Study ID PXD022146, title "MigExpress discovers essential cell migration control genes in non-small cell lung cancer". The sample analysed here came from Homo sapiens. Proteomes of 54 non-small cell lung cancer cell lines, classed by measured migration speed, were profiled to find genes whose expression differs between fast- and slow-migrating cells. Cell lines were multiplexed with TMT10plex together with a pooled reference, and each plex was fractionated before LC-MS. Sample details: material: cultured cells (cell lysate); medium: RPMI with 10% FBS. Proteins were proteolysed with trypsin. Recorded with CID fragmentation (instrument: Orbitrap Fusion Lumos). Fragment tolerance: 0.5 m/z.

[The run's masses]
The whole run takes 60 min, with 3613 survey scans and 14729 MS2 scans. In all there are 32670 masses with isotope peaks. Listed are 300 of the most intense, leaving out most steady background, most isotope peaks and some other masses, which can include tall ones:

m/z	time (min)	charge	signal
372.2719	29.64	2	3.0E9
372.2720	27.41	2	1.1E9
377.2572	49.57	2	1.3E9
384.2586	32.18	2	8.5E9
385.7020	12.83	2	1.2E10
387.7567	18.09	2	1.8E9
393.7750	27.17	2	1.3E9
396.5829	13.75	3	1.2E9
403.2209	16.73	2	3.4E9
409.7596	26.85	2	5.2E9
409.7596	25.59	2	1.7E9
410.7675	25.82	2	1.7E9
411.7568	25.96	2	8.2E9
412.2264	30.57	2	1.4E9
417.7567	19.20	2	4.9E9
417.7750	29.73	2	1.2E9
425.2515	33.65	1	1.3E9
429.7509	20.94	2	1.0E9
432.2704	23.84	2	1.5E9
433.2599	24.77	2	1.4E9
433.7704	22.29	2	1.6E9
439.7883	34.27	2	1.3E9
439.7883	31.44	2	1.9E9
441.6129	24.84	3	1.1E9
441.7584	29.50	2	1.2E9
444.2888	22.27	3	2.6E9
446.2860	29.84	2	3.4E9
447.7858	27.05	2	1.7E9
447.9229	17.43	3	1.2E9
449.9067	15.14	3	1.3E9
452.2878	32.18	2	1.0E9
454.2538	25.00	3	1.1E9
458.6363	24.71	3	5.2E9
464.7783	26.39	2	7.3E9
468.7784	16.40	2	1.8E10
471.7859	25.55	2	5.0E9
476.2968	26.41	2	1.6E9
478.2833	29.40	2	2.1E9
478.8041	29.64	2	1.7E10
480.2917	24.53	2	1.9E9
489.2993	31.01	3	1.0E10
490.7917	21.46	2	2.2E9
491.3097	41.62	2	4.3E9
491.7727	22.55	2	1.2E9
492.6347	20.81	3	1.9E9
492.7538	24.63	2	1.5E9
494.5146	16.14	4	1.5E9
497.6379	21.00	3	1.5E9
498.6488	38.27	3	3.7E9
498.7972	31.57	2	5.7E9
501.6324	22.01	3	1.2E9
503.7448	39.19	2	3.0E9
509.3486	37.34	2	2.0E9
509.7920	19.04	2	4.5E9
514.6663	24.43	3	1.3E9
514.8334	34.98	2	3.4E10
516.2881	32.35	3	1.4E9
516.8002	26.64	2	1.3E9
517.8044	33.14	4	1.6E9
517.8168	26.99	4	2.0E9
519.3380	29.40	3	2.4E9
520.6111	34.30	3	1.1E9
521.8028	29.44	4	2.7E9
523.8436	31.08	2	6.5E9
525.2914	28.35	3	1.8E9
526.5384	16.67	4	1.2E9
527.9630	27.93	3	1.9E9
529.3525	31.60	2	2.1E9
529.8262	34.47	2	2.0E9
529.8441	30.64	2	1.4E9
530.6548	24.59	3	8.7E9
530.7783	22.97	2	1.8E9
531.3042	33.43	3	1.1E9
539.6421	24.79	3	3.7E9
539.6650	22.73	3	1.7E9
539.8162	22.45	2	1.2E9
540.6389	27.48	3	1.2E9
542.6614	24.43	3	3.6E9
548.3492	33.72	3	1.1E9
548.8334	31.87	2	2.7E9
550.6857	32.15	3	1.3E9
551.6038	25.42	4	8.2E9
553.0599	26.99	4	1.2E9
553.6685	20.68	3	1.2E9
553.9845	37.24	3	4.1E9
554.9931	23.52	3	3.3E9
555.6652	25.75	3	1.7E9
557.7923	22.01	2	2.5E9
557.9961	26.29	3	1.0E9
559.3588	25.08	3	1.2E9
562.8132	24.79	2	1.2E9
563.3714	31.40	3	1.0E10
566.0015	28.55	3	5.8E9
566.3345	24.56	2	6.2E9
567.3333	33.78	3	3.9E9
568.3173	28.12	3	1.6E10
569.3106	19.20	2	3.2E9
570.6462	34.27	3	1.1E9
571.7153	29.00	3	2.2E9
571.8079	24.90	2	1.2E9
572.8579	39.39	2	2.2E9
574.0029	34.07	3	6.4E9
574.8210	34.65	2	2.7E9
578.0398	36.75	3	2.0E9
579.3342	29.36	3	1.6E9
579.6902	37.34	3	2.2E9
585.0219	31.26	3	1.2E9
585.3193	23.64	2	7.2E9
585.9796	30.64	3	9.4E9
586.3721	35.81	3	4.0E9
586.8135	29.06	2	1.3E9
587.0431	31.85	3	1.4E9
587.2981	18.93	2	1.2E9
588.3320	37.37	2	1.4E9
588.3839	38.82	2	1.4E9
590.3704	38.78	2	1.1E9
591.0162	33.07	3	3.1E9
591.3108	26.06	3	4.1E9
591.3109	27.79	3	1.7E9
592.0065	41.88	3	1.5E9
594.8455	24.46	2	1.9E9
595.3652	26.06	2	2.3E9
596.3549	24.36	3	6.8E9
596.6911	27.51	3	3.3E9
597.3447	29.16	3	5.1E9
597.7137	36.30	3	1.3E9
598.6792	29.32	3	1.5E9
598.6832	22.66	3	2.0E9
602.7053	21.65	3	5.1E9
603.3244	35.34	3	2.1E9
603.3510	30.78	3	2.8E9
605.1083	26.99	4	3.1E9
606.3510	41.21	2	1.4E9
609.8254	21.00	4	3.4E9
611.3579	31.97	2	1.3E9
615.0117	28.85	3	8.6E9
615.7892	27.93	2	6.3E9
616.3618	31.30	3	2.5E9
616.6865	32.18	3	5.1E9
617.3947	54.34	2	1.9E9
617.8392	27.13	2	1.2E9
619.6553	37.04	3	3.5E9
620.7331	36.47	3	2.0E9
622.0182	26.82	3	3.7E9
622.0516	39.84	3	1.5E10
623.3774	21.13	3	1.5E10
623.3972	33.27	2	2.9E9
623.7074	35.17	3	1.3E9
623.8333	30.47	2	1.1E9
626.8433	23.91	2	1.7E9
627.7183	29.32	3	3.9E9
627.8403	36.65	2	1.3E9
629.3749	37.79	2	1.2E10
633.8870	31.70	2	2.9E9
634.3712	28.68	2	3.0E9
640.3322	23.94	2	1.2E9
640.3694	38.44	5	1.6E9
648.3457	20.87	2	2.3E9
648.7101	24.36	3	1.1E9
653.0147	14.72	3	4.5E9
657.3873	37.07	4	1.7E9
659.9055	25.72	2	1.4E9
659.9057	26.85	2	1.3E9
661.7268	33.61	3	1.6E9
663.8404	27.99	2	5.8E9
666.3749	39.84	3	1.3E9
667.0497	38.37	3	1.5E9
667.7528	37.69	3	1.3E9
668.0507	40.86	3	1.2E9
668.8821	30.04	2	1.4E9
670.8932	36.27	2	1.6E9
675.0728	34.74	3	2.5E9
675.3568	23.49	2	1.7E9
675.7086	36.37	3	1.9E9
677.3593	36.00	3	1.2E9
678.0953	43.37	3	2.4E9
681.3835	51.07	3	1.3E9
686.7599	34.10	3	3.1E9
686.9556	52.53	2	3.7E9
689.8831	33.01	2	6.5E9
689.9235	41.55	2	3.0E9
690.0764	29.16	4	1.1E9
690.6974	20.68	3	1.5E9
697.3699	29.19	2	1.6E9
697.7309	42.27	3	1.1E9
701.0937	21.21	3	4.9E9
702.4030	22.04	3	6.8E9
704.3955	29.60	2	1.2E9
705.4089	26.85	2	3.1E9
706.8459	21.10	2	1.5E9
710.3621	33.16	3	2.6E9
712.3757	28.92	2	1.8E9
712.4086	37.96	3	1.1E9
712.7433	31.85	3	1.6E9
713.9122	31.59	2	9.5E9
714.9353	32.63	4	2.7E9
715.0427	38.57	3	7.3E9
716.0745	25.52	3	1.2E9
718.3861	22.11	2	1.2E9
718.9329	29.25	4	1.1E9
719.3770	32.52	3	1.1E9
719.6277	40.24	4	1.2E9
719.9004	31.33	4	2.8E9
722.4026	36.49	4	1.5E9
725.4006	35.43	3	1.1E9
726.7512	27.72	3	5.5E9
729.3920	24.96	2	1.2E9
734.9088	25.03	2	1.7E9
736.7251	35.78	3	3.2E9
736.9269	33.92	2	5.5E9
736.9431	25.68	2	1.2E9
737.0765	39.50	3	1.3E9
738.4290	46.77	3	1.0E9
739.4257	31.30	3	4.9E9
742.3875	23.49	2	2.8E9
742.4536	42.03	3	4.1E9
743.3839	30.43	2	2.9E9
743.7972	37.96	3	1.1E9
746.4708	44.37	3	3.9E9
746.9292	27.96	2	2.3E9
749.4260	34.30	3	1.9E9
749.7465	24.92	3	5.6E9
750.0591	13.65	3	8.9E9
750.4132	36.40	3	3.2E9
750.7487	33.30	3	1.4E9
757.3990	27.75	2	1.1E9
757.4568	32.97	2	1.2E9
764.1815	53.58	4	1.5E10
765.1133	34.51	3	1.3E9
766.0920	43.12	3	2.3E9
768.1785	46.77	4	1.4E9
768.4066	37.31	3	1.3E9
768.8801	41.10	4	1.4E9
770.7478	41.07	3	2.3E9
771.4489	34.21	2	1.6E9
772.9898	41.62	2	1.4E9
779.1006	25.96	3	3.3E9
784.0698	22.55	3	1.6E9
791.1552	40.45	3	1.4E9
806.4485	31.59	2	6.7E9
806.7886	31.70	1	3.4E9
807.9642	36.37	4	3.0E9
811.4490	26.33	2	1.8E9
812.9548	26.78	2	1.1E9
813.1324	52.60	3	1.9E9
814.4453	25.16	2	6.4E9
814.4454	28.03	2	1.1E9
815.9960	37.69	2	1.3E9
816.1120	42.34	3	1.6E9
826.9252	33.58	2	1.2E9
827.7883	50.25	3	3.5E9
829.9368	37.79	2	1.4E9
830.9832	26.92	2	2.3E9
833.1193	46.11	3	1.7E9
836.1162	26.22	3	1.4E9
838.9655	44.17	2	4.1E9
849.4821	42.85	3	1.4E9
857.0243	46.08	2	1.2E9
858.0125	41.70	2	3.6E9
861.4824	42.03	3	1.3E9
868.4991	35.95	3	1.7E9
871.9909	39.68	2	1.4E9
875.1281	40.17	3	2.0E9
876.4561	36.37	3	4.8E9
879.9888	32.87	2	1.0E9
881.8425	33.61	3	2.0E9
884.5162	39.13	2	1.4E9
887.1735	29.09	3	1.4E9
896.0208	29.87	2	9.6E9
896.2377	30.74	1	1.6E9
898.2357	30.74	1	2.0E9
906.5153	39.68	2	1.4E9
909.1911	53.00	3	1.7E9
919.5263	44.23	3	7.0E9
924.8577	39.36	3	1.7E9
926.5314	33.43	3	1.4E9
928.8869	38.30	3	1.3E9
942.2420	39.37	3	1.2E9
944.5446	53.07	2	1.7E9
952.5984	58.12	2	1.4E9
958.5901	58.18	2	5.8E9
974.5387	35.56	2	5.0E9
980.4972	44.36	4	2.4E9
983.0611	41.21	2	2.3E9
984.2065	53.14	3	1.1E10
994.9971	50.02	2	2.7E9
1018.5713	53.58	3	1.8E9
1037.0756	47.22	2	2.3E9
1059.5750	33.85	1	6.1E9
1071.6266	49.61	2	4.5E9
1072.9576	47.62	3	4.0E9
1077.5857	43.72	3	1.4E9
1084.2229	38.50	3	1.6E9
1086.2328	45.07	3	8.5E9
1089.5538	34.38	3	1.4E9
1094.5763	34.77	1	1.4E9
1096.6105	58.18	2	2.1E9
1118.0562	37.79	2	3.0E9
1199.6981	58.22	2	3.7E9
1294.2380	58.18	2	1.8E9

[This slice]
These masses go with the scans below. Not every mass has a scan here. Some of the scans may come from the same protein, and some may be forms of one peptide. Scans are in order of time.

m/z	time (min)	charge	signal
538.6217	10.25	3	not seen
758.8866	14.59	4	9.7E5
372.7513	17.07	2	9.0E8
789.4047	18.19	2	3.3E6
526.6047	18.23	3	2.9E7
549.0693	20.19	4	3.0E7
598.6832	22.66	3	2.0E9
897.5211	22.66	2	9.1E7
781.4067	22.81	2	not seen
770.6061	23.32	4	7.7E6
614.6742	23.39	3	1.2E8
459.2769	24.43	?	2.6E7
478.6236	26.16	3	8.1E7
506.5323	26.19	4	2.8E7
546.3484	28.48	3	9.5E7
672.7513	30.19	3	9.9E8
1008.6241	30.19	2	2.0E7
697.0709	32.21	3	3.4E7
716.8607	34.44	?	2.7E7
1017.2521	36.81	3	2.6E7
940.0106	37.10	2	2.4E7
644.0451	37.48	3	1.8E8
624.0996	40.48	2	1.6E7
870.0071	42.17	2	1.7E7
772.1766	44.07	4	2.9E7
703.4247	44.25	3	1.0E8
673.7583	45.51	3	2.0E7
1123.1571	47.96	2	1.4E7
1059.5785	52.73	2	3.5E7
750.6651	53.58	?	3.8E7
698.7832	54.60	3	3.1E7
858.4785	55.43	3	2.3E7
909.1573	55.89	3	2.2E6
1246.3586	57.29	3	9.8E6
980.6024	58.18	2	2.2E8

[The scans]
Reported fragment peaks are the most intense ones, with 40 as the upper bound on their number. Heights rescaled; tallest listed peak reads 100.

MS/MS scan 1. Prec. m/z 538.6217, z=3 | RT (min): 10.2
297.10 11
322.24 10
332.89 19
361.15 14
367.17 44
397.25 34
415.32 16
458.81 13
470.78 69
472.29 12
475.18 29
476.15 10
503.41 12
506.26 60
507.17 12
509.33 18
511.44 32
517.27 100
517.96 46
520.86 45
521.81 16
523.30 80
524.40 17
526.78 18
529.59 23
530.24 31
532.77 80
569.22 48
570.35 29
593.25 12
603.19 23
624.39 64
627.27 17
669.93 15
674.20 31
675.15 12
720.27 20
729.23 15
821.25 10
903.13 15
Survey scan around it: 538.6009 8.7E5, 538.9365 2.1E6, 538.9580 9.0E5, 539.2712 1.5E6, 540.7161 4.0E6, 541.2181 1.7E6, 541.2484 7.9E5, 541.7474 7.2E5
Proposed sequence: (tmt)-RQEGESEPPVTR
Probability: 99%
Also possible: none found
From: tRNA (uracil-5-)-methyltransferase homolog A (TRMT2A, Q8IZ69)
Peak assignments: 472.29 (y4+); 569.22 (y5+); 322.24 (b3++); 415.32 (b5++); 458.81 (b6++); 523.30 (b7++); 669.93 (b10++); 720.27 (b11++); 532.77 (prec-H2O+++)

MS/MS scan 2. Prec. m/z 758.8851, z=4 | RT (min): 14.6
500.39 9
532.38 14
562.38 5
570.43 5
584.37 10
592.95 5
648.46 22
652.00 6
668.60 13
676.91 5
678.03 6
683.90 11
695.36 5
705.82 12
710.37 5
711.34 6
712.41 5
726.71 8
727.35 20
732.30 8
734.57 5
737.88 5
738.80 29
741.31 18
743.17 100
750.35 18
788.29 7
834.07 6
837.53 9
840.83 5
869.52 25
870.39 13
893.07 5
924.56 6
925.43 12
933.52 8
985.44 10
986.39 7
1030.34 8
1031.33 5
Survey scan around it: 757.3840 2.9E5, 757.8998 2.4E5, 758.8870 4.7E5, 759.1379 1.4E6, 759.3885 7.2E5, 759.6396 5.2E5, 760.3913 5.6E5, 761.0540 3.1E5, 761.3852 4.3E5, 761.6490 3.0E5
Proposed sequence: (tmt)-STQIENQHQGAQDTSDLM(ox)SPSK(tmt)R
Probability: 99%
Also possible: none found
From: Integrator complex subunit 10 (INTS10, Q9NVR2)
Peak assignments: 683.90 (y10++); 741.31 (y11++); 840.83 (y13++); 869.52 (y14++); 933.52 (y15++); 668.60 (y16+++); 788.29 (b5+); 1030.34 (b7+); 584.37 (b8++); 648.46 (b9++); 676.91 (b10++); 834.07 (b13++); 985.44 (b16++); 743.17 (y18-H2O+++); 532.38 (y2+ or y7++); 1031.33 (b7+ 13C)

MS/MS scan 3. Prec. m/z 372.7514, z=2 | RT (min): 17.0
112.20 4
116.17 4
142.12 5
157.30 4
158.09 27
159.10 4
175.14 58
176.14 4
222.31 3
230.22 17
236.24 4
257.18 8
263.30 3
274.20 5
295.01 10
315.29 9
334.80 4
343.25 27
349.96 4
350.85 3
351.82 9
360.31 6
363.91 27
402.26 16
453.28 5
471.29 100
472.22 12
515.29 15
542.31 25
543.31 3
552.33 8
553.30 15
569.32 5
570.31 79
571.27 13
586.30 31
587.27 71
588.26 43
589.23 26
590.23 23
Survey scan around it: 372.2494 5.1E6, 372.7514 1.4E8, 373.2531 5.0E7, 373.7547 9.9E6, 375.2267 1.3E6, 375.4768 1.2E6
Proposed sequence: no peptide assigned

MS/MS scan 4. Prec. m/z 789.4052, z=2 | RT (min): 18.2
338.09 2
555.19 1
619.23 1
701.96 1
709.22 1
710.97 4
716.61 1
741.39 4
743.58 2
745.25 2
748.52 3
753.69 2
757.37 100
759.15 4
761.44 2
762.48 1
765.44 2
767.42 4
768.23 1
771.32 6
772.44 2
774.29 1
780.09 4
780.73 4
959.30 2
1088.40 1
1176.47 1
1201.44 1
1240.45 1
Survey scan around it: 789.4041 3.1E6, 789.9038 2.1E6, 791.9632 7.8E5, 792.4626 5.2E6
Proposed sequence: (tmt)-M(ox)IELHNQEYR
Probability: 90%
Also possible: none found
From: Procathepsin L (CTSL, P07711)
Peak assignments: 338.09 (y2+); 619.23 (b3+)

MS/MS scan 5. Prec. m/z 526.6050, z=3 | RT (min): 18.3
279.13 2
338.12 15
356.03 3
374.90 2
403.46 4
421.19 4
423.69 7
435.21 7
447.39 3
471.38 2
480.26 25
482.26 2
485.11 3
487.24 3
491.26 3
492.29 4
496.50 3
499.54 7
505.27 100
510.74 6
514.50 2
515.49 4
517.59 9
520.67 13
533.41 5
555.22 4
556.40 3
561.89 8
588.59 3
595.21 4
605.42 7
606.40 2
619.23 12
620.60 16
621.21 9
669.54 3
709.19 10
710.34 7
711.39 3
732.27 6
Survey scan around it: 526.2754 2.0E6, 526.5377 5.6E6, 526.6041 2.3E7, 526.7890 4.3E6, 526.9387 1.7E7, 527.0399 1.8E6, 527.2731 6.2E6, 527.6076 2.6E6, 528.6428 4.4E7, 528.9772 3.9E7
Proposed sequence: (tmt)-M(ox)IELHNQEYR
Probability: 99%
Also possible: none found
From: Procathepsin L (CTSL, P07711)
Peak assignments: 338.12 (y2+); 595.21 (y4+); 709.19 (y5+); 423.69 (y6++); 480.26 (y7++); 619.23 (b3+); 732.27 (b4+); 435.21 (b5++); 492.29 (b6++); 620.60 (b8++); 520.67 (prec-H2O+++)

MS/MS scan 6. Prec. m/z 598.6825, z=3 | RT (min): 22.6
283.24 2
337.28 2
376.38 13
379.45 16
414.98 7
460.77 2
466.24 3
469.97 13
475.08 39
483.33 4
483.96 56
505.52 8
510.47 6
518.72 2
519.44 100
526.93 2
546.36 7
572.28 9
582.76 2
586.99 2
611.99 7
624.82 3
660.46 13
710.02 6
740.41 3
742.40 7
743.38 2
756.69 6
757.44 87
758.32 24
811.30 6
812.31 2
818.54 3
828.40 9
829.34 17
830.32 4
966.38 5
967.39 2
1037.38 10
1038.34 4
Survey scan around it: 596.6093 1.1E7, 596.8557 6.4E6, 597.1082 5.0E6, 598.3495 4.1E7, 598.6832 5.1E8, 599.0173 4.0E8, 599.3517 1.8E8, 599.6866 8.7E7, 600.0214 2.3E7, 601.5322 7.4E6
Proposed sequence: (tmt)-NLDGISHAPNAVK(tmt)
Probability: 99%
Also possible: none found
From: Gamma-glutamyl hydrolase (GGH, Q92820)
Peak assignments: 376.38 (y1+); 546.36 (y3+); 757.44 (y5+); 379.45 (y5++); 828.40 (y6+); 483.33 (y7++); 526.93 (y8++); 611.99 (y10++); 572.28 (b3+); 742.40 (b5+); 829.34 (b6+); 966.38 (b7+); 483.96 (b7++); 1037.38 (b8+); 519.44 (b8++); 624.82 (b10++); 710.02 (b12++); 740.41 (y5-NH3+); 660.46 (y4+ or b11++); 743.38 (b5+ 13C); 758.32 (y5+ 13C); 830.32 (b6+ 13C); 967.39 (b7+ 13C); 1038.34 (b8+ 13C)

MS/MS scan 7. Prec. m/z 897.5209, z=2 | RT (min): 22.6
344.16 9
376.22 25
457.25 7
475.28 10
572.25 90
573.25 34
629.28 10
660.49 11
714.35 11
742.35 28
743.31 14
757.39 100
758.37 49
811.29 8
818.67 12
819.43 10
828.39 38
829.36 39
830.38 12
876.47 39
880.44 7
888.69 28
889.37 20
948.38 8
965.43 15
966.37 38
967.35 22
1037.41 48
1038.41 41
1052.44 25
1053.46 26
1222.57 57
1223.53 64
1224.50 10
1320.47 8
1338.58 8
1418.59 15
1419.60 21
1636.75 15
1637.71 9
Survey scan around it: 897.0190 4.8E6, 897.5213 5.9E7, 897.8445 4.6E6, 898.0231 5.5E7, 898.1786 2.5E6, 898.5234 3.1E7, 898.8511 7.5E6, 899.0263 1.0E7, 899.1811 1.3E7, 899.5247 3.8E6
The same neutral mass as scan 6, in a different charge state and at about the same time. Shared peaks include that scan's b3+, b5+, b6+, b7+, b8+, y1+, y5+ and y6+.
Proposed sequence: (tmt)-NLDGISHAPNAVK(tmt)
Probability: 99%
Also possible: none found
From: Gamma-glutamyl hydrolase (GGH, Q92820)
Peak assignments: 376.22 (y1+); 475.28 (y2+); 757.39 (y5+); 828.39 (y6+); 965.43 (y7+); 1052.44 (y8+); 1222.57 (y10+); 344.16 (b1+); 572.25 (b3+); 629.28 (b4+); 742.35 (b5+); 829.36 (b6+); 966.37 (b7+); 1037.41 (b8+); 1418.59 (b12+); 811.29 (b6-H2O+); 714.35 (a5+); 888.69 (prec-H2O++); 889.37 (prec-NH3++); 573.25 (b3+ 13C); 743.31 (b5+ 13C); 758.37 (y5+ 13C); 830.38 (b6+ 13C); 967.35 (b7+ 13C)

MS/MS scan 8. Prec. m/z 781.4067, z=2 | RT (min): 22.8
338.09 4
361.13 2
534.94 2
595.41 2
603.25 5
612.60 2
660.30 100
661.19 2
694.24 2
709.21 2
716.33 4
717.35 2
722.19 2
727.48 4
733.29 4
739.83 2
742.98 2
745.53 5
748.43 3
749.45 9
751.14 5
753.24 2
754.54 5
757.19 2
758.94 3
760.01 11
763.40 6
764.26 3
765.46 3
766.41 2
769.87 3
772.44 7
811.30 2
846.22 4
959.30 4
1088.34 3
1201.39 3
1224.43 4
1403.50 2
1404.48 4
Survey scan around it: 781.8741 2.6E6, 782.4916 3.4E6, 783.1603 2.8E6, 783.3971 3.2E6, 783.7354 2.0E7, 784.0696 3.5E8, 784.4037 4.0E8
Relative to scan 5, this peptide measures about 15.99 Da lighter. The peaks in common include that scan's y2+ and y5+. Shifted by that mass: that scan's b3+ to 603.25, b4+ to 716.33.
Proposed sequence: (tmt)-MIELHNQEYR
Probability: 90%
Also possible: none found
From: Procathepsin L (CTSL, P07711)
Peak assignments: 338.09 (y2+); 709.21 (y5+); 846.22 (y6+); 959.30 (y7+); 1088.34 (y8+); 1201.39 (y9+); 361.13 (b1+); 603.25 (b3+); 716.33 (b4+); 1224.43 (b8+); 772.44 (prec-H2O++); 717.35 (b4+ 13C)

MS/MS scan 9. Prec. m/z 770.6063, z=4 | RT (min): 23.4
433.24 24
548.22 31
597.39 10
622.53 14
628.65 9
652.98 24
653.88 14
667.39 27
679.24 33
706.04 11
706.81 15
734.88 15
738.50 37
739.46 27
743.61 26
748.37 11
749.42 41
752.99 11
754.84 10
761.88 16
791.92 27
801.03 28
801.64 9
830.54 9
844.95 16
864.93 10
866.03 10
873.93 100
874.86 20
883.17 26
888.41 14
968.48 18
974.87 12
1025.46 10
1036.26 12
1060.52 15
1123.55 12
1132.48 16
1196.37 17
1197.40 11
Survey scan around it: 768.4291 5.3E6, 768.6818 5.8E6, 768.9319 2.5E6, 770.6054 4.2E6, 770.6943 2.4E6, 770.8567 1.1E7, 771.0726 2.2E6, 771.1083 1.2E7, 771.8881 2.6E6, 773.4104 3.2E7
Proposed sequence: (tmt)-NNFTC(cam)VAC(cam)HPTEDC(cam)IASGHMDGK(tmt)
Probability: 99%
Also possible: none found
From: WD repeat-containing protein 75 (WDR75, Q8IWA0)
Peak assignments: 433.24 (y2+); 548.22 (y3+); 679.24 (y4+); 652.98 (y10++); 873.93 (y14++); 738.50 (y18+++); 1036.26 (b7+); 1196.37 (b8+); 667.39 (b9++); 888.41 (b13++); 968.48 (b14++); 1060.52 (b16++); 1132.48 (b18++); 844.95 (b20+++); 883.17 (b21+++); 1123.55 (b18-H2O++); 1197.40 (b8+ 13C)

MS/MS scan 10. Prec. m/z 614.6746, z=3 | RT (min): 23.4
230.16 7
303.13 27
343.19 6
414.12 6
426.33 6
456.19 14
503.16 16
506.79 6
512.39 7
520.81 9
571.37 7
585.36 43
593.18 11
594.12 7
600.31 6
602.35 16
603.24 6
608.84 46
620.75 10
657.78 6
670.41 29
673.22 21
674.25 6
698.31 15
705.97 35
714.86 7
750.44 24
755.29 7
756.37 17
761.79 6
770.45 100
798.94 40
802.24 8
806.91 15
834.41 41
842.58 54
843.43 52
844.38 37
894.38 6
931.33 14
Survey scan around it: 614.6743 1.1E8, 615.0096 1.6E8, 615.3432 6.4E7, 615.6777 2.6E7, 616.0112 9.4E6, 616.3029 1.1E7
Proposed sequence: (tmt)-LANGLGREEAVAEGAR
Probability: 99%
Also possible: none found
From: Interferon regulatory factor 2-binding protein 1 (IRF2BP1, Q8IU81)
Peak assignments: 303.13 (y3+); 503.16 (y5+); 602.35 (y6+); 673.22 (y7+); 802.24 (y8+); 931.33 (y9+); 657.78 (y13++); 714.86 (y14++); 750.44 (y15++); 343.19 (b1+); 698.31 (b5+); 755.29 (b6+); 456.19 (b7++); 520.81 (b8++); 670.41 (b11++); 705.97 (b12++); 770.45 (b13++); 798.94 (b14++); 834.41 (b15++); 894.38 (b7-NH3+); 585.36 (b9++ or b4+); 608.84 (prec-H2O+++); 603.24 (y6+ 13C); 674.25 (y7+ 13C)

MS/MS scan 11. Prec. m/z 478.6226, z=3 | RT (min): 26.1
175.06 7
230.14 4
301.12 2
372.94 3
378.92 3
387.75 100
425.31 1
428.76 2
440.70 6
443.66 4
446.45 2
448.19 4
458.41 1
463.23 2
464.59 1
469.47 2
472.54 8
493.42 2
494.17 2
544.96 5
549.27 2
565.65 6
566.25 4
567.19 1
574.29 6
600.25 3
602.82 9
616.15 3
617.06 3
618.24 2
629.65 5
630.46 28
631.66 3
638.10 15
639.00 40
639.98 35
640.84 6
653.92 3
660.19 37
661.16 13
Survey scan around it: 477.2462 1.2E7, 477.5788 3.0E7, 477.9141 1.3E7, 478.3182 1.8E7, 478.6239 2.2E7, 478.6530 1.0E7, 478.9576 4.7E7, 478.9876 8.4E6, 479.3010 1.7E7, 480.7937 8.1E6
Proposed sequence: (tmt)-AFPDLK(tmt)ER
Probability: 99%
Also possible: none found
From: AFG2-interacting ribosome maturation factor (AIRIM, Q9NX04)
Peak assignments: 175.06 (y1+); 387.75 (y4++); 301.12 (b1+); 448.19 (b2+); 660.19 (b4+); 630.46 (b7++)

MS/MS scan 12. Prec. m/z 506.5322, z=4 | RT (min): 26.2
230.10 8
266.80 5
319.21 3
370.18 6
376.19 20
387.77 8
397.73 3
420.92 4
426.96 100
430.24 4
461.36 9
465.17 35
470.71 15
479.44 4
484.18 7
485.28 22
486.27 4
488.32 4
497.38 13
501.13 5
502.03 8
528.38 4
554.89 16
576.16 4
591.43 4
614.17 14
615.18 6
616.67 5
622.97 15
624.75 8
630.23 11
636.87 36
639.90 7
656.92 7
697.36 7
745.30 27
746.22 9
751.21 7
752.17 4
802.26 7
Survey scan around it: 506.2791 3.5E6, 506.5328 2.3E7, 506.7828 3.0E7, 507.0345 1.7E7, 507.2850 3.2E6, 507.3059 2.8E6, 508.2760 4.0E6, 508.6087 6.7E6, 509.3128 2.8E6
Proposed sequence: (tmt)-ISAEDGLK(tmt)HEYFR
Probability: 99%
Also possible: none found
From: Cyclin-dependent kinase 11A (CDK11A, Q9UQ88) (or a close relative)
Peak assignments: 485.28 (y3+); 614.17 (y4+); 751.21 (y5+); 376.19 (y5++); 554.89 (y6++); 639.90 (y8++); 426.96 (y8+++); 697.36 (y9++); 465.17 (y9+++); 430.24 (b2+); 501.13 (b3+); 630.23 (b4+); 745.30 (b5+); 802.26 (b6+); 636.87 (b8++); 470.71 (b9+++); 486.27 (y3+ 13C); 615.18 (y4+ 13C); 746.22 (b5+ 13C); 752.17 (y5+ 13C)

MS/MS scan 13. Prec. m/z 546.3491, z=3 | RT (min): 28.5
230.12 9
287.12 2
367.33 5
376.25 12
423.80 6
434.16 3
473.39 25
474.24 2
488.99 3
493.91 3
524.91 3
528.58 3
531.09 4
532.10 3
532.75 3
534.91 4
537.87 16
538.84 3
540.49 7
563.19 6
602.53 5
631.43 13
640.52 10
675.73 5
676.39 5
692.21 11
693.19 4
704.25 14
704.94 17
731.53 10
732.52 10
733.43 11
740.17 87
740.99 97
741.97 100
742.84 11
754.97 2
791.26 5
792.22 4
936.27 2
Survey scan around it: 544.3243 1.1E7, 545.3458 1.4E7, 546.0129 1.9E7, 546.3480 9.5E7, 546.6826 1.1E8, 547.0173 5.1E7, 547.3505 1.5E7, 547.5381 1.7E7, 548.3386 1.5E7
Proposed sequence: (tmt)-GFEEVIK(tmt)K(tmt)
Probability: 99%
Also possible: none found
From: Mitochondrial import receptor subunit TOM70 (TOMM70, O94826)
Peak assignments: 376.25 (y1+); 733.43 (y2+); 367.33 (y2++); 423.80 (y3++); 473.39 (y4++); 537.87 (y5++); 602.53 (y6++); 675.73 (y7++); 287.12 (b1+); 434.16 (b2+); 563.19 (b3+); 692.21 (b4+); 791.26 (b5+); 631.43 (b7++); 693.19 (b4+ 13C)

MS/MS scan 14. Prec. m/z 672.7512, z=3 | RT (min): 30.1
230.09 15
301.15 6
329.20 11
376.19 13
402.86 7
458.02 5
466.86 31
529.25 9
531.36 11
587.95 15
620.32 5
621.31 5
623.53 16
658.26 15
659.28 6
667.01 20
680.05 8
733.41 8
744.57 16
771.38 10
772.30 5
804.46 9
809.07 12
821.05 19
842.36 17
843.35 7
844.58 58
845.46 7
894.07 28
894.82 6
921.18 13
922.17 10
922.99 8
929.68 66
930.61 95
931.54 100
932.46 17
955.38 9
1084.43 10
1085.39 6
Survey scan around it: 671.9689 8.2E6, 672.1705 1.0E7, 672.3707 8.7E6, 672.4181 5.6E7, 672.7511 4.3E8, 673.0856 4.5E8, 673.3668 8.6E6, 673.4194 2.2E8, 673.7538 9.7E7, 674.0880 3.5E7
Proposed sequence: (tmt)-VAEELALEQAK(tmt)K(tmt)
Probability: 99%
Also possible: none found
From: MICOS complex subunit MIC19 (CHCHD3, Q9NX63)
Peak assignments: 376.19 (y1+); 733.41 (y2+); 804.46 (y3+); 402.86 (y3++); 466.86 (y4++); 531.36 (y5++); 587.95 (y6++); 623.53 (y7++); 680.05 (y8++); 744.57 (y9++); 809.07 (y10++); 844.58 (y11++); 329.20 (b1+); 529.25 (b3+); 658.26 (b4+); 771.38 (b5+); 842.36 (b6+); 955.38 (b7+); 1084.43 (b8+); 821.05 (b11++); 301.15 (a1+); 667.01 (prec-H2O+++); 659.28 (b4+ 13C); 772.30 (b5+ 13C); 843.35 (b6+ 13C); 1085.39 (b8+ 13C)

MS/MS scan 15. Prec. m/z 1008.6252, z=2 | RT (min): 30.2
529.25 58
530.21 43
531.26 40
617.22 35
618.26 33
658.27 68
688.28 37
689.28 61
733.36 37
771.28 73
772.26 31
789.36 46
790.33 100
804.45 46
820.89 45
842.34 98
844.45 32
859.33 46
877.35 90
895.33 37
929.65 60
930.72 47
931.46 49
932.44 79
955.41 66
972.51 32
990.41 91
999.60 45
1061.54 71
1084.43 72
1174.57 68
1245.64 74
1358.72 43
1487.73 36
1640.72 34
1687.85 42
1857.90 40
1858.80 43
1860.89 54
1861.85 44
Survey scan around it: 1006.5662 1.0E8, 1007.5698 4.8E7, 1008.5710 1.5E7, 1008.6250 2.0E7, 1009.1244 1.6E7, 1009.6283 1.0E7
Same neutral mass as scan 14, at another charge and at about the same time. The peaks in common include scan 14's b5+, b6+, b7+, b8+, b11++, y2+, y3+ and y11++.
Proposed sequence: (tmt)-VAEELALEQAK(tmt)K(tmt)
Probability: 99%
Also possible: none found
From: MICOS complex subunit MIC19 (CHCHD3, Q9NX63)
Peak assignments: 733.36 (y2+); 804.45 (y3+); 932.44 (y4+); 1061.54 (y5+); 1174.57 (y6+); 1245.64 (y7+); 1358.72 (y8+); 1487.73 (y9+); 1687.85 (y11+); 844.45 (y11++); 529.25 (b3+); 658.27 (b4+); 771.28 (b5+); 842.34 (b6+); 955.41 (b7+); 1084.43 (b8+); 1640.72 (b11+); 820.89 (b11++); 999.60 (prec-H2O++); 772.26 (b5+ 13C)

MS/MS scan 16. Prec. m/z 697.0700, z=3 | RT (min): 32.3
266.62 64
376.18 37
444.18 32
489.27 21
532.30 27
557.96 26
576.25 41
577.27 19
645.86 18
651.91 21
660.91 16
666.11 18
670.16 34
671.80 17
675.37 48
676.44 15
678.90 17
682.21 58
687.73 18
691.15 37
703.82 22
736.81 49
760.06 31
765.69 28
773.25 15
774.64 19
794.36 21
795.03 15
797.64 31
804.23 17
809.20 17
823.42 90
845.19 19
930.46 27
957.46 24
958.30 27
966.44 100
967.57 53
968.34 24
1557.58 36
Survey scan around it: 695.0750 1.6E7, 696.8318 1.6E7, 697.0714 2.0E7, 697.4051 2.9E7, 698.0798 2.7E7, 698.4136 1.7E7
Proposed sequence: (tmt)-TLPTMNNLISQDK(tmt)R
Probability: 90%
Also possible: none found
From: E3 ubiquitin-protein ligase RNF213 (RNF213, Q63HN8)
Peak assignments: 532.30 (y2+); 266.62 (y2++); 774.64 (y11++); 823.42 (y12++); 444.18 (b2+); 773.25 (b5+); 557.96 (b8++); 1557.58 (b12+); 958.30 (b13++); 957.46 (y6-H2O+); 691.15 (prec-H2O+++)

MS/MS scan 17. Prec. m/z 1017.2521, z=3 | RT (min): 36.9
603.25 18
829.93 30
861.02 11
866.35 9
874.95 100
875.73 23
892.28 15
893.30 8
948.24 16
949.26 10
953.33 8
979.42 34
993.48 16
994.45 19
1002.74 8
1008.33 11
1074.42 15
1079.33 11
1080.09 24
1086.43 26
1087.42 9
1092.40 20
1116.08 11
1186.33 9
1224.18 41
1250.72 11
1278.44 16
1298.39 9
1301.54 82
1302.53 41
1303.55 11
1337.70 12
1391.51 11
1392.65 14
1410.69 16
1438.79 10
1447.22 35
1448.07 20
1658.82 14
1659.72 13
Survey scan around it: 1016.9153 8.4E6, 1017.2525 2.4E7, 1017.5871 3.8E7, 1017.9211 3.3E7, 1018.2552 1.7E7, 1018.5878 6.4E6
Proposed sequence: (tmt)-SYAQNVTVWIK(tmt)PSGLQTDVQK(tmt)
Probability: 99%
Also possible: none found
From: Integrator complex subunit 14 (INTS14, Q96SY0)
Peak assignments: 603.25 (y3+); 1301.54 (y10+); 1658.82 (y11+); 829.93 (y11++); 979.42 (y13++); 1080.09 (y15++); 1186.33 (y17++); 892.28 (b6+); 993.48 (b7+); 1092.40 (b8+); 1278.44 (b9+); 1391.51 (b10+); 874.95 (b11++); 1116.08 (b16++); 1224.18 (b18++); 1337.70 (b20++); 1074.42 (b8-H2O+); 866.35 (b11-NH3++ or b11-H2O++); 893.30 (b6+ 13C); 1302.53 (y10+ 13C); 1659.72 (y11+ 13C)

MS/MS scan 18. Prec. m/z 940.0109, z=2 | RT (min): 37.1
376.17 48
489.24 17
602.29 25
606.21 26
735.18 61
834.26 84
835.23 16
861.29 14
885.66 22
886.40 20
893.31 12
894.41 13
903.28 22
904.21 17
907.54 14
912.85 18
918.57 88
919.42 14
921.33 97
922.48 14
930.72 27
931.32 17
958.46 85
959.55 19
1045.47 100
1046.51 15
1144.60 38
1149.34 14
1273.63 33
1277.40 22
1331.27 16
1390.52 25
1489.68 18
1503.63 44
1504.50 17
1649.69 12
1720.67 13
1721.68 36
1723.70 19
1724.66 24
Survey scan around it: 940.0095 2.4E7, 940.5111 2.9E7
Proposed sequence: (tmt)-C(cam)SEEVSPMQLIK(tmt)
Probability: 99%
Also possible: none found
From: E3 ubiquitin-protein ligase RNF213 (RNF213, Q63HN8)
Peak assignments: 376.17 (y1+); 489.24 (y2+); 602.29 (y3+); 861.29 (y5+); 958.46 (y6+); 1045.47 (y7+); 1144.60 (y8+); 1273.63 (y9+); 1489.68 (y11+); 606.21 (b3+); 735.18 (b4+); 834.26 (b5+); 921.33 (b6+); 1149.34 (b8+); 1277.40 (b9+); 1390.52 (b10+); 1503.63 (b11+); 903.28 (b6-H2O+); 893.31 (a6+); 930.72 (prec-H2O++); 835.23 (b5+ 13C); 922.48 (b6+ 13C); 959.55 (y6+ 13C); 1046.51 (y7+ 13C); 1504.50 (b11+ 13C)

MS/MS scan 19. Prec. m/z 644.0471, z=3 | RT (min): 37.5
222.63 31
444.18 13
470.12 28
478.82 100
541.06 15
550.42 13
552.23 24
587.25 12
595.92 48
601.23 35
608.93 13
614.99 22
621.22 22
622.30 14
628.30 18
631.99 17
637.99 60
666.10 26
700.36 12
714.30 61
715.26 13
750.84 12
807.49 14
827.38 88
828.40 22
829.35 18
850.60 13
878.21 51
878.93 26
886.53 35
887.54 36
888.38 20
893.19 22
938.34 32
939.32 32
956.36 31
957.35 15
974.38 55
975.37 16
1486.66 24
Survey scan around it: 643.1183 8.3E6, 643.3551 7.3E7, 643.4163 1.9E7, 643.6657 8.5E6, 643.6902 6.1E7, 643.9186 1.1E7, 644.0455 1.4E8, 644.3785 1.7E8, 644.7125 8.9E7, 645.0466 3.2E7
Proposed sequence: (tmt)-SINGILFPGGSVDLRR
Probability: 90%
Also possible: none found
From: Gamma-glutamyl hydrolase (GGH, Q92820)
Peak assignments: 444.18 (y3+); 222.63 (y3++); 956.36 (y9+); 478.82 (y9++); 552.23 (y10++); 608.93 (y11++); 750.84 (y14++); 807.49 (y15++); 601.23 (b4+); 714.30 (b5+); 827.38 (b6+); 974.38 (b7+); 1486.66 (b13+); 878.21 (b15++); 470.12 (y9-NH3++ or y9-H2O++); 628.30 (b11-H2O++ or b11-NH3++); 637.99 (prec-H2O+++); 715.26 (b5+ 13C); 828.40 (b6+ 13C); 957.35 (y9+ 13C); 975.37 (b7+ 13C)

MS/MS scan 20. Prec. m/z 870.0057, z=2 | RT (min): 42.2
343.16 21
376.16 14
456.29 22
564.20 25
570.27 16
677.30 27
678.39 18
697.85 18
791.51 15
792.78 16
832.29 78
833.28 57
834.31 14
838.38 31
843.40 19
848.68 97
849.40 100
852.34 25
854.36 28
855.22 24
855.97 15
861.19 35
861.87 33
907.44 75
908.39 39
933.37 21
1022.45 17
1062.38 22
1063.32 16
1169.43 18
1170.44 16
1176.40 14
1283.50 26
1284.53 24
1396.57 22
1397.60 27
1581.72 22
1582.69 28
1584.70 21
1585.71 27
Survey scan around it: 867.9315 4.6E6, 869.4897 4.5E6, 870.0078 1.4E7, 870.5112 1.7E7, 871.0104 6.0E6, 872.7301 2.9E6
Proposed sequence: (tmt)-LLNFDTELSTK(tmt)
Probability: 99%
Also possible: none found
From: E3 ubiquitin-protein ligase RNF213 (RNF213, Q63HN8)
Peak assignments: 376.16 (y1+); 564.20 (y3+); 677.30 (y4+); 907.44 (y6+); 1022.45 (y7+); 1169.43 (y8+); 1283.50 (y9+); 1396.57 (y10+); 343.16 (b1+); 456.29 (b2+); 570.27 (b3+); 832.29 (b5+); 933.37 (b6+); 1062.38 (b7+); 861.19 (prec-H2O++); 861.87 (prec-NH3++); 908.39 (y6+ 13C); 1063.32 (b7+ 13C); 1170.44 (y8+ 13C); 1284.53 (y9+ 13C)

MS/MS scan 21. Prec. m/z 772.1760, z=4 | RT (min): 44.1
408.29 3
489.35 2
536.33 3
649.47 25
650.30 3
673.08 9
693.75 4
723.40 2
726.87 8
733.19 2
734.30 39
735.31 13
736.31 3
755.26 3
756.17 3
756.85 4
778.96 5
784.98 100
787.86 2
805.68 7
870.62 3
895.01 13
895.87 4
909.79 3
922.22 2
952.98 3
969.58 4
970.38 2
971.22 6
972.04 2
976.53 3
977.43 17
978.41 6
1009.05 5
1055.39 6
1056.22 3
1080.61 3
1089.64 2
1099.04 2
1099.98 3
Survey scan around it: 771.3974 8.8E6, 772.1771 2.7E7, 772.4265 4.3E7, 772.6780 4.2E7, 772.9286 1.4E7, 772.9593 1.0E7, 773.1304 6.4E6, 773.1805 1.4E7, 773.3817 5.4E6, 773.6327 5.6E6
Proposed sequence: (tmt)-EIFDSRGNPTVEVDLFTSK(tmt)GLFR
Probability: 90%
Also possible: none found
From: Alpha-enolase (ENO1, P06733)
Peak assignments: 649.47 (y9++); 870.62 (y13++); 969.58 (y15++); 784.98 (y19+++); 734.30 (b4+); 977.43 (b6+); 489.35 (b6++); 723.40 (b11++); 895.01 (b14++); 735.31 (b4+ 13C); 978.41 (b6+ 13C)

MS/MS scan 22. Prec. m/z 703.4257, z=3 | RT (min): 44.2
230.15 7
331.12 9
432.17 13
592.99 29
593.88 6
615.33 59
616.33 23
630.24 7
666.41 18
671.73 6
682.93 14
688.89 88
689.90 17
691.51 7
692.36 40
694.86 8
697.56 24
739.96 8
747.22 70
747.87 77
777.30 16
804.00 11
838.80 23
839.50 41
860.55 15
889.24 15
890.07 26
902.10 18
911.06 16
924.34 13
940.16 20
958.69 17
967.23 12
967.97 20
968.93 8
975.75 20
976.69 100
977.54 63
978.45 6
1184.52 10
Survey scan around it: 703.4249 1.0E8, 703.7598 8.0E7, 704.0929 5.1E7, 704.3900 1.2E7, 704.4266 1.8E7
Proposed sequence: (tmt)-TTPTFFPK(tmt)DILTLR
Probability: 99%
Also possible: none found
From: Lysosomal alpha-glucosidase (GAA, P10253)
Peak assignments: 615.33 (y5+); 1184.52 (y8+); 592.99 (y8++); 666.41 (y9++); 739.96 (y10++); 838.80 (y12++); 331.12 (b1+); 432.17 (b2+); 630.24 (b4+); 777.30 (b5+); 924.34 (b6+); 747.87 (b9++); 804.00 (b10++); 860.55 (b11++); 911.06 (b12++); 967.97 (b13++); 902.10 (b12-H2O++); 958.69 (b13-H2O++); 697.56 (prec-H2O+++); 616.33 (y5+ 13C)

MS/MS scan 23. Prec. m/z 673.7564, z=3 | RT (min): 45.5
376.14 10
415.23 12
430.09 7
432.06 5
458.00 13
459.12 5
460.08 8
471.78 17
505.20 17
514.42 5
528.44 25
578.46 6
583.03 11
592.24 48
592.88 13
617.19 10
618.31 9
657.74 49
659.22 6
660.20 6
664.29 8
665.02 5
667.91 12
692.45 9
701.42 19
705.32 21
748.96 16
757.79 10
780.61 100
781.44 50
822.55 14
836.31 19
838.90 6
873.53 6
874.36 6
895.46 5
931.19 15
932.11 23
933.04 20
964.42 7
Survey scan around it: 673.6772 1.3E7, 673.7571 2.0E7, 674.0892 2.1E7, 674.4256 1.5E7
Proposed sequence: (tmt)-IK(tmt)ELLQMSLEK(tmt)
Probability: 99%
Also possible: none found
From: Pre-mRNA-splicing factor CWC25 homolog (CWC25, Q9NXE8)
Peak assignments: 376.14 (y1+); 505.20 (y2+); 618.31 (y3+); 705.32 (y4+); 836.31 (y5+); 964.42 (y6+); 660.20 (y9++); 838.90 (y10++); 415.23 (b3++); 471.78 (b4++); 528.44 (b5++); 592.24 (b6++); 657.74 (b7++); 701.42 (b8++); 757.79 (b9++); 822.55 (b10++); 692.45 (b8-H2O++); 748.96 (b9-H2O++); 667.91 (prec-H2O+++)

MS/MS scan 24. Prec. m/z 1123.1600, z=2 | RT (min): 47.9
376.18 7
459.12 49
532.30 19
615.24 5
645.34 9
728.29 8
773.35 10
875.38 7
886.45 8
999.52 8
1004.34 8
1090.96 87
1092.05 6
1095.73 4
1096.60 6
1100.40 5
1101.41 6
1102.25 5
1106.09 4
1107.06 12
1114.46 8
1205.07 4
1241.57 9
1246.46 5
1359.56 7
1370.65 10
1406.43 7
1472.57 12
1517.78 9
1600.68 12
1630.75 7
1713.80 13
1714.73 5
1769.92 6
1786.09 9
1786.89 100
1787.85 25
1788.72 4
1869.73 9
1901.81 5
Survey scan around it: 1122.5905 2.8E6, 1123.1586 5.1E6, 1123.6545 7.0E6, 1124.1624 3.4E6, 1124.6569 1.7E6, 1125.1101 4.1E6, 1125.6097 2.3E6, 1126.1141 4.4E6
Proposed sequence: (tmt)-NN(deam)GVLFENQLLQIGVK(tmt)
Probability: 95%
Also possible: none found
From: AP-2 complex subunit alpha-1 (AP2A1, O95782)
Peak assignments: 376.18 (y1+); 532.30 (y3+); 645.34 (y4+); 773.35 (y5+); 886.45 (y6+); 999.52 (y7+); 1241.57 (y9+); 1370.65 (y10+); 1517.78 (y11+); 1630.75 (y12+); 1786.89 (y14+); 1901.81 (y15+); 459.12 (b2+); 615.24 (b4+); 728.29 (b5+); 875.38 (b6+); 1004.34 (b7+); 1246.46 (b9+); 1359.56 (b10+); 1472.57 (b11+); 1600.68 (b12+); 1713.80 (b13+); 1869.73 (b15+); 1769.92 (y14-NH3+); 1100.40 (b8-H2O+); 1101.41 (b8-NH3+); 1102.25 (b8-NH3+ 13C); 1714.73 (b13+ 13C); 1787.85 (y14+ 13C)

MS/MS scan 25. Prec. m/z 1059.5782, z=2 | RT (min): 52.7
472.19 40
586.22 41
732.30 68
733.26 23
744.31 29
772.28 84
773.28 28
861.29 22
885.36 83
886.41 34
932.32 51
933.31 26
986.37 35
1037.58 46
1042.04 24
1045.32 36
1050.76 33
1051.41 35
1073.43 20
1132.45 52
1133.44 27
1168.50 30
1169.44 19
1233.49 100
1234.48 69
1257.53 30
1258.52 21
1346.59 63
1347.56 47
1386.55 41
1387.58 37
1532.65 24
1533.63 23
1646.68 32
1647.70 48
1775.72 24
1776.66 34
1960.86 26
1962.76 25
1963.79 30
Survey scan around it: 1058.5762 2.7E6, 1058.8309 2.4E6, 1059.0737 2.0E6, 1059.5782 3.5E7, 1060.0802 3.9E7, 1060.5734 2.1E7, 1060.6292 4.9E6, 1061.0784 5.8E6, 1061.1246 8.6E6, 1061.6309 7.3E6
Proposed sequence: (tmt)-LENWITSLAESQLQTR
Probability: 99%
Also possible: none found
From: Signal transducer and activator of transcription 3 (STAT3, P40763)
Peak assignments: 732.30 (y6+); 861.29 (y7+); 932.32 (y8+); 1045.32 (y9+); 1132.45 (y10+); 1233.49 (y11+); 1346.59 (y12+); 1532.65 (y13+); 1646.68 (y14+); 1775.72 (y15+); 472.19 (b2+); 586.22 (b3+); 772.28 (b4+); 885.36 (b5+); 986.37 (b6+); 1073.43 (b7+); 1257.53 (b9+); 1386.55 (b10+); 1168.50 (b8-H2O+); 744.31 (a4+); 1050.76 (prec-H2O++); 1051.41 (prec-NH3++); 733.26 (y6+ 13C); 773.28 (b4+ 13C); 886.41 (b5+ 13C); 933.31 (y8+ 13C); 1133.44 (y10+ 13C); 1169.44 (b8-H2O+ 13C); 1234.48 (y11+ 13C); 1258.52 (b9+ 13C); 1347.56 (y12+ 13C); 1387.58 (b10+ 13C); 1533.63 (y13+ 13C)

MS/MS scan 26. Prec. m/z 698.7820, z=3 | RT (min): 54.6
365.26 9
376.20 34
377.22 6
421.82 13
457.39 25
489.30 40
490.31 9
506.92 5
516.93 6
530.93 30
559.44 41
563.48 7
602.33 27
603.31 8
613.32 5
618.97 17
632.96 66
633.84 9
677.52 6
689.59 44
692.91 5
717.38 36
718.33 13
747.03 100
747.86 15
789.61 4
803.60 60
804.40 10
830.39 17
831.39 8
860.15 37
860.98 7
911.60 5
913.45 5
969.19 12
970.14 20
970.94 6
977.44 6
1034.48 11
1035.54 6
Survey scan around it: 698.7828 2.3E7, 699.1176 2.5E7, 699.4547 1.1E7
Proposed sequence: (tmt)-K(tmt)AALAFGFLDLLK(tmt)
Probability: 99%
Also possible: none found
From: Integrator complex subunit 14 (INTS14, Q96SY0)
Peak assignments: 376.20 (y1+); 489.30 (y2+); 602.33 (y3+); 717.38 (y4+); 830.39 (y5+); 977.44 (y6+); 1034.48 (y7+); 365.26 (b3++); 421.82 (b4++); 913.45 (b5+); 457.39 (b5++); 530.93 (b6++); 632.96 (b8++); 689.59 (b9++); 747.03 (b10++); 803.60 (b11++); 860.15 (b12++); 559.44 (b7++ or a1+); 692.91 (prec-H2O+++); 377.22 (y1+ 13C); 490.31 (y2+ 13C); 603.31 (y3+ 13C); 718.33 (y4+ 13C); 831.39 (y5+ 13C); 1035.54 (y7+ 13C)

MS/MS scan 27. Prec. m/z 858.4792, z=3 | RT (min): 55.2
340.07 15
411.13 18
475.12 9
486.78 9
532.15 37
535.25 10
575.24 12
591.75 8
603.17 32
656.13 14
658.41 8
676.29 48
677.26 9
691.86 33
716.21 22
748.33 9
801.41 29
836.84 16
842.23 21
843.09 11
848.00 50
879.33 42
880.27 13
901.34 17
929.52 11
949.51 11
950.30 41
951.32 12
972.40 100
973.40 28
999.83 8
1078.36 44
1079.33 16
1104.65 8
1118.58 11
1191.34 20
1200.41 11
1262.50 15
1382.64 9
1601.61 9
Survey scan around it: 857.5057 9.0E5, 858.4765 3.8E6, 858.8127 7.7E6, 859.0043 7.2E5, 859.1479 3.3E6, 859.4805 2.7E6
Proposed sequence: (tmt)-VFVTPQAPLEAIQAYLAGHYR
Probability: 99%
Also possible: none found
From: E3 ubiquitin-protein ligase RNF213 (RNF213, Q63HN8)
Peak assignments: 475.12 (y3+); 532.15 (y4+); 603.17 (y5+); 716.21 (y6+); 879.33 (y7+); 950.30 (y8+); 1078.36 (y9+); 1262.50 (y11+); 1601.61 (y14+); 801.41 (y14++); 836.84 (y15++); 949.51 (y17++); 999.83 (y18++); 575.24 (b3+); 676.29 (b4+); 901.34 (b6+); 972.40 (b7+); 486.78 (b7++); 535.25 (b8++); 591.75 (b9++); 656.13 (b10++); 1382.64 (b11+); 691.86 (b11++); 748.33 (b12++); 848.00 (b14++); 929.52 (b15++); 1118.58 (b19++); 1200.41 (b20++); 658.41 (b4-H2O+); 677.26 (b4+ 13C); 880.27 (y7+ 13C); 951.32 (y8+ 13C); 973.40 (b7+ 13C); 1079.33 (y9+ 13C)

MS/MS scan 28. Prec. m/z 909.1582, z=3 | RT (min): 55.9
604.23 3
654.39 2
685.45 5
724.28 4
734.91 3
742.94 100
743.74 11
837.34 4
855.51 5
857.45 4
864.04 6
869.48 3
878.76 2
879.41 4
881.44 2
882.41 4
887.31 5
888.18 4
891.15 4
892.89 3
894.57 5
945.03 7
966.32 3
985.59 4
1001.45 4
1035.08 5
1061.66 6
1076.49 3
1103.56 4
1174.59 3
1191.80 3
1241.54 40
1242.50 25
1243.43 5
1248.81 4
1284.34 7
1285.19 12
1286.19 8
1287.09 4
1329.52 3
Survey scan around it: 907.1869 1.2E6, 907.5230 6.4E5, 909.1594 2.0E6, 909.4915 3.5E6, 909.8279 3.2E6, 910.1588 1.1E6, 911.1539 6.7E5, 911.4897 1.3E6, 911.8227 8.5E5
Proposed sequence: (tmt)-NFITC(cam)FK(tmt)DPQFLVTFFSR
Probability: 99%
Also possible: none found
From: UPF0598 protein C8orf82 (C8orf82, Q6P1X6)
Peak assignments: 869.48 (y7+); 1241.54 (y10+); 857.45 (y12++); 1061.66 (y15++); 1191.80 (y17++); 604.23 (b3+); 742.94 (b8++); 855.51 (b10++); 985.59 (b12++); 1035.08 (b13++); 1242.50 (y10+ 13C)

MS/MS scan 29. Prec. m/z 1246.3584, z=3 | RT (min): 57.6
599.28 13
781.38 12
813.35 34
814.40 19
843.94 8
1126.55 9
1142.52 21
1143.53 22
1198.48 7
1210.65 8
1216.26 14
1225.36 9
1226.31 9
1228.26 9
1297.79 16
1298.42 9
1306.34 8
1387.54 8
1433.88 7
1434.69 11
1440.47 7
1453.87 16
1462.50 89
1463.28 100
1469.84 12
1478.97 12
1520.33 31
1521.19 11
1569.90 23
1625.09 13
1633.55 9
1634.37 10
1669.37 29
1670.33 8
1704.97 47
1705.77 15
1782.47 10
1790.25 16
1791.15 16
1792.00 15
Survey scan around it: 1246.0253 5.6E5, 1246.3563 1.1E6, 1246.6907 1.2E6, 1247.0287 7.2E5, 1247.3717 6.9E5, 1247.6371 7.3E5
Proposed sequence: (tmt)-VAAQVDGGAQVQQVLN(deam)IEC(cam)LRDFLTPPLLSVR
Probability: 20%
Also possible: (tmt)-VAAQVDGGAQVQQVLNIEC(cam)LRDFLTPPLLSVR with an M+1 precursor (confidence 20%); (tmt)-VAAQVDGGAQVQQ(deam)VLNIEC(cam)LRDFLTPPLLSVR (confidence 20%); (tmt)-VAAQVDGGAQVQ(deam)QVLNIEC(cam)LRDFLTPPLLSVR (confidence 20%); something unlisted (confidence 20%)
From: AP-2 complex subunit alpha-1 (AP2A1, O95782), if the peptide is right
Peak assignments for the first candidate: 781.38 (y7+); 1142.52 (y10+); 843.94 (y14++); 1306.34 (y22++); 1434.69 (y25++); 1463.28 (y26++); 1520.33 (y27++); 1569.90 (y28++); 1633.55 (y29++); 1669.37 (y30++); 1704.97 (y31++); 599.28 (b4+); 813.35 (b6+); 1126.55 (b10+); 1225.36 (b11+); 1298.42 (b22++); 1478.97 (b25++); 1469.84 (b25-H2O++); 814.40 (b6+ 13C); 1226.31 (b11+ 13C)

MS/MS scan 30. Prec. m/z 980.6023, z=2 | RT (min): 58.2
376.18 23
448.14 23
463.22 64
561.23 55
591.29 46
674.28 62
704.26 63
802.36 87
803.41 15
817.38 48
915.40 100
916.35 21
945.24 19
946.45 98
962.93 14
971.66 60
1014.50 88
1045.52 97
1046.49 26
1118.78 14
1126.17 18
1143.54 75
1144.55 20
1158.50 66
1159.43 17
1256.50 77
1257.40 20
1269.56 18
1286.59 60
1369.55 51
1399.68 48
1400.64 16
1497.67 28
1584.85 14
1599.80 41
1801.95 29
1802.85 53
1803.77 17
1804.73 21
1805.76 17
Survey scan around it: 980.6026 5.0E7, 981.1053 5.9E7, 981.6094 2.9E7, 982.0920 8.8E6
Proposed sequence: (tmt)-MSLLQLVEILQSK(tmt)
Probability: 99%
Also possible: none found
From: Unconventional myosin-Ic (MYO1C, O00159)
Peak assignments: 376.18 (y1+); 463.22 (y2+); 591.29 (y3+); 704.26 (y4+); 817.38 (y5+); 946.45 (y6+); 1045.52 (y7+); 1158.50 (y8+); 1286.59 (y9+); 1399.68 (y10+); 1599.80 (y12+); 448.14 (b2+); 561.23 (b3+); 674.28 (b4+); 802.36 (b5+); 915.40 (b6+); 1014.50 (b7+); 1143.54 (b8+); 1256.50 (b9+); 1497.67 (b11+); 1584.85 (b12+); 1269.56 (y9-NH3+); 971.66 (prec-H2O++); 803.41 (b5+ 13C); 916.35 (b6+ 13C); 1046.49 (y7+ 13C); 1144.55 (b8+ 13C); 1159.43 (y8+ 13C); 1257.40 (b9+ 13C); 1400.64 (y10+ 13C)

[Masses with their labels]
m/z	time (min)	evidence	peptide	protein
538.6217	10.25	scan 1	(tmt)-RQEGESEPPVTR	TRMT2A
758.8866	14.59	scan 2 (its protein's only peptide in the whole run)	(tmt)-STQIENQHQGAQDTSDLM(ox)SPSK(tmt)R	INTS10 (rests on one peptide)
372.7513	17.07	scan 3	unlabelled	-
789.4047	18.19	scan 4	(tmt)-M(ox)IELHNQEYR	CTSL
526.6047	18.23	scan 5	(tmt)-M(ox)IELHNQEYR	CTSL
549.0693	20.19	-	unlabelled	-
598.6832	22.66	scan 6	(tmt)-NLDGISHAPNAVK(tmt)	GGH
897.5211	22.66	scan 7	(tmt)-NLDGISHAPNAVK(tmt)	GGH
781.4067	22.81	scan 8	(tmt)-MIELHNQEYR	CTSL
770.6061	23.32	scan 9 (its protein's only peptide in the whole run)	(tmt)-NNFTC(cam)VAC(cam)HPTEDC(cam)IASGHMDGK(tmt)	WDR75 (rests on one peptide)
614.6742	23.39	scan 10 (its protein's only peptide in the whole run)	(tmt)-LANGLGREEAVAEGAR	IRF2BP1 (rests on one peptide)
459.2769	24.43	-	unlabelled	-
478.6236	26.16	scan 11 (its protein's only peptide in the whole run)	(tmt)-AFPDLK(tmt)ER	AIRIM (rests on one peptide)
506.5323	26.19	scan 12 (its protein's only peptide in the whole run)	(tmt)-ISAEDGLK(tmt)HEYFR	CDK11A (or a close relative) (rests on one peptide)
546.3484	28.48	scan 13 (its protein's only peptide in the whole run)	(tmt)-GFEEVIK(tmt)K(tmt)	TOMM70 (rests on one peptide)
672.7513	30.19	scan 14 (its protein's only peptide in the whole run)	(tmt)-VAEELALEQAK(tmt)K(tmt)	CHCHD3 (rests on one peptide)
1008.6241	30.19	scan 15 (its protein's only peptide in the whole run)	(tmt)-VAEELALEQAK(tmt)K(tmt)	CHCHD3 (rests on one peptide)
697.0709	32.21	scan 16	(tmt)-TLPTMNNLISQDK(tmt)R	RNF213
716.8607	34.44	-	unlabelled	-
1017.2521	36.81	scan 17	(tmt)-SYAQNVTVWIK(tmt)PSGLQTDVQK(tmt)	INTS14
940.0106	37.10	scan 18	(tmt)-C(cam)SEEVSPMQLIK(tmt)	RNF213
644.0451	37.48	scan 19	(tmt)-SINGILFPGGSVDLRR	GGH
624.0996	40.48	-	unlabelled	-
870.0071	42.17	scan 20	(tmt)-LLNFDTELSTK(tmt)	RNF213
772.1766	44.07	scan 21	(tmt)-EIFDSRGNPTVEVDLFTSK(tmt)GLFR	ENO1
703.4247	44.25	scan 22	(tmt)-TTPTFFPK(tmt)DILTLR	GAA
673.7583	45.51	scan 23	(tmt)-IK(tmt)ELLQMSLEK(tmt)	CWC25
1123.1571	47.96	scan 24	(tmt)-NN(deam)GVLFENQLLQIGVK(tmt)	AP2A1
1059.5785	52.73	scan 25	(tmt)-LENWITSLAESQLQTR	STAT3
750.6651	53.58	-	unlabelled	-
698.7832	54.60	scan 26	(tmt)-K(tmt)AALAFGFLDLLK(tmt)	INTS14
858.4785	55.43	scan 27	(tmt)-VFVTPQAPLEAIQAYLAGHYR	RNF213
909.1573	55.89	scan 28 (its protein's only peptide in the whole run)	(tmt)-NFITC(cam)FK(tmt)DPQFLVTFFSR	C8orf82 (rests on one peptide)
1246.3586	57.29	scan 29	(tmt)-VAAQVDGGAQVQQVLN(deam)IEC(cam)LRDFLTPPLLSVR (only a guess)	AP2A1, if the peptide is right
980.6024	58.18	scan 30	(tmt)-MSLLQLVEILQSK(tmt)	MYO1C

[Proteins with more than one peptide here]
- Scans 6, 7 and 19: 2 peptides of Gamma-glutamyl hydrolase (GGH, Q92820). These scans cover residues 89-104 and 254-266 of its 318 residues.
- Scans 16, 18, 20 and 27: 4 peptides of E3 ubiquitin-protein ligase RNF213 (RNF213, Q63HN8). These scans cover residues 1948-1968, 3008-3019, 4661-4671 and 4695-4708 of its 5207 residues.
- Scans 17 and 26: 2 peptides of Integrator complex subunit 14 (INTS14, Q96SY0). These scans cover residues 398-418 and 442-454 of its 518 residues.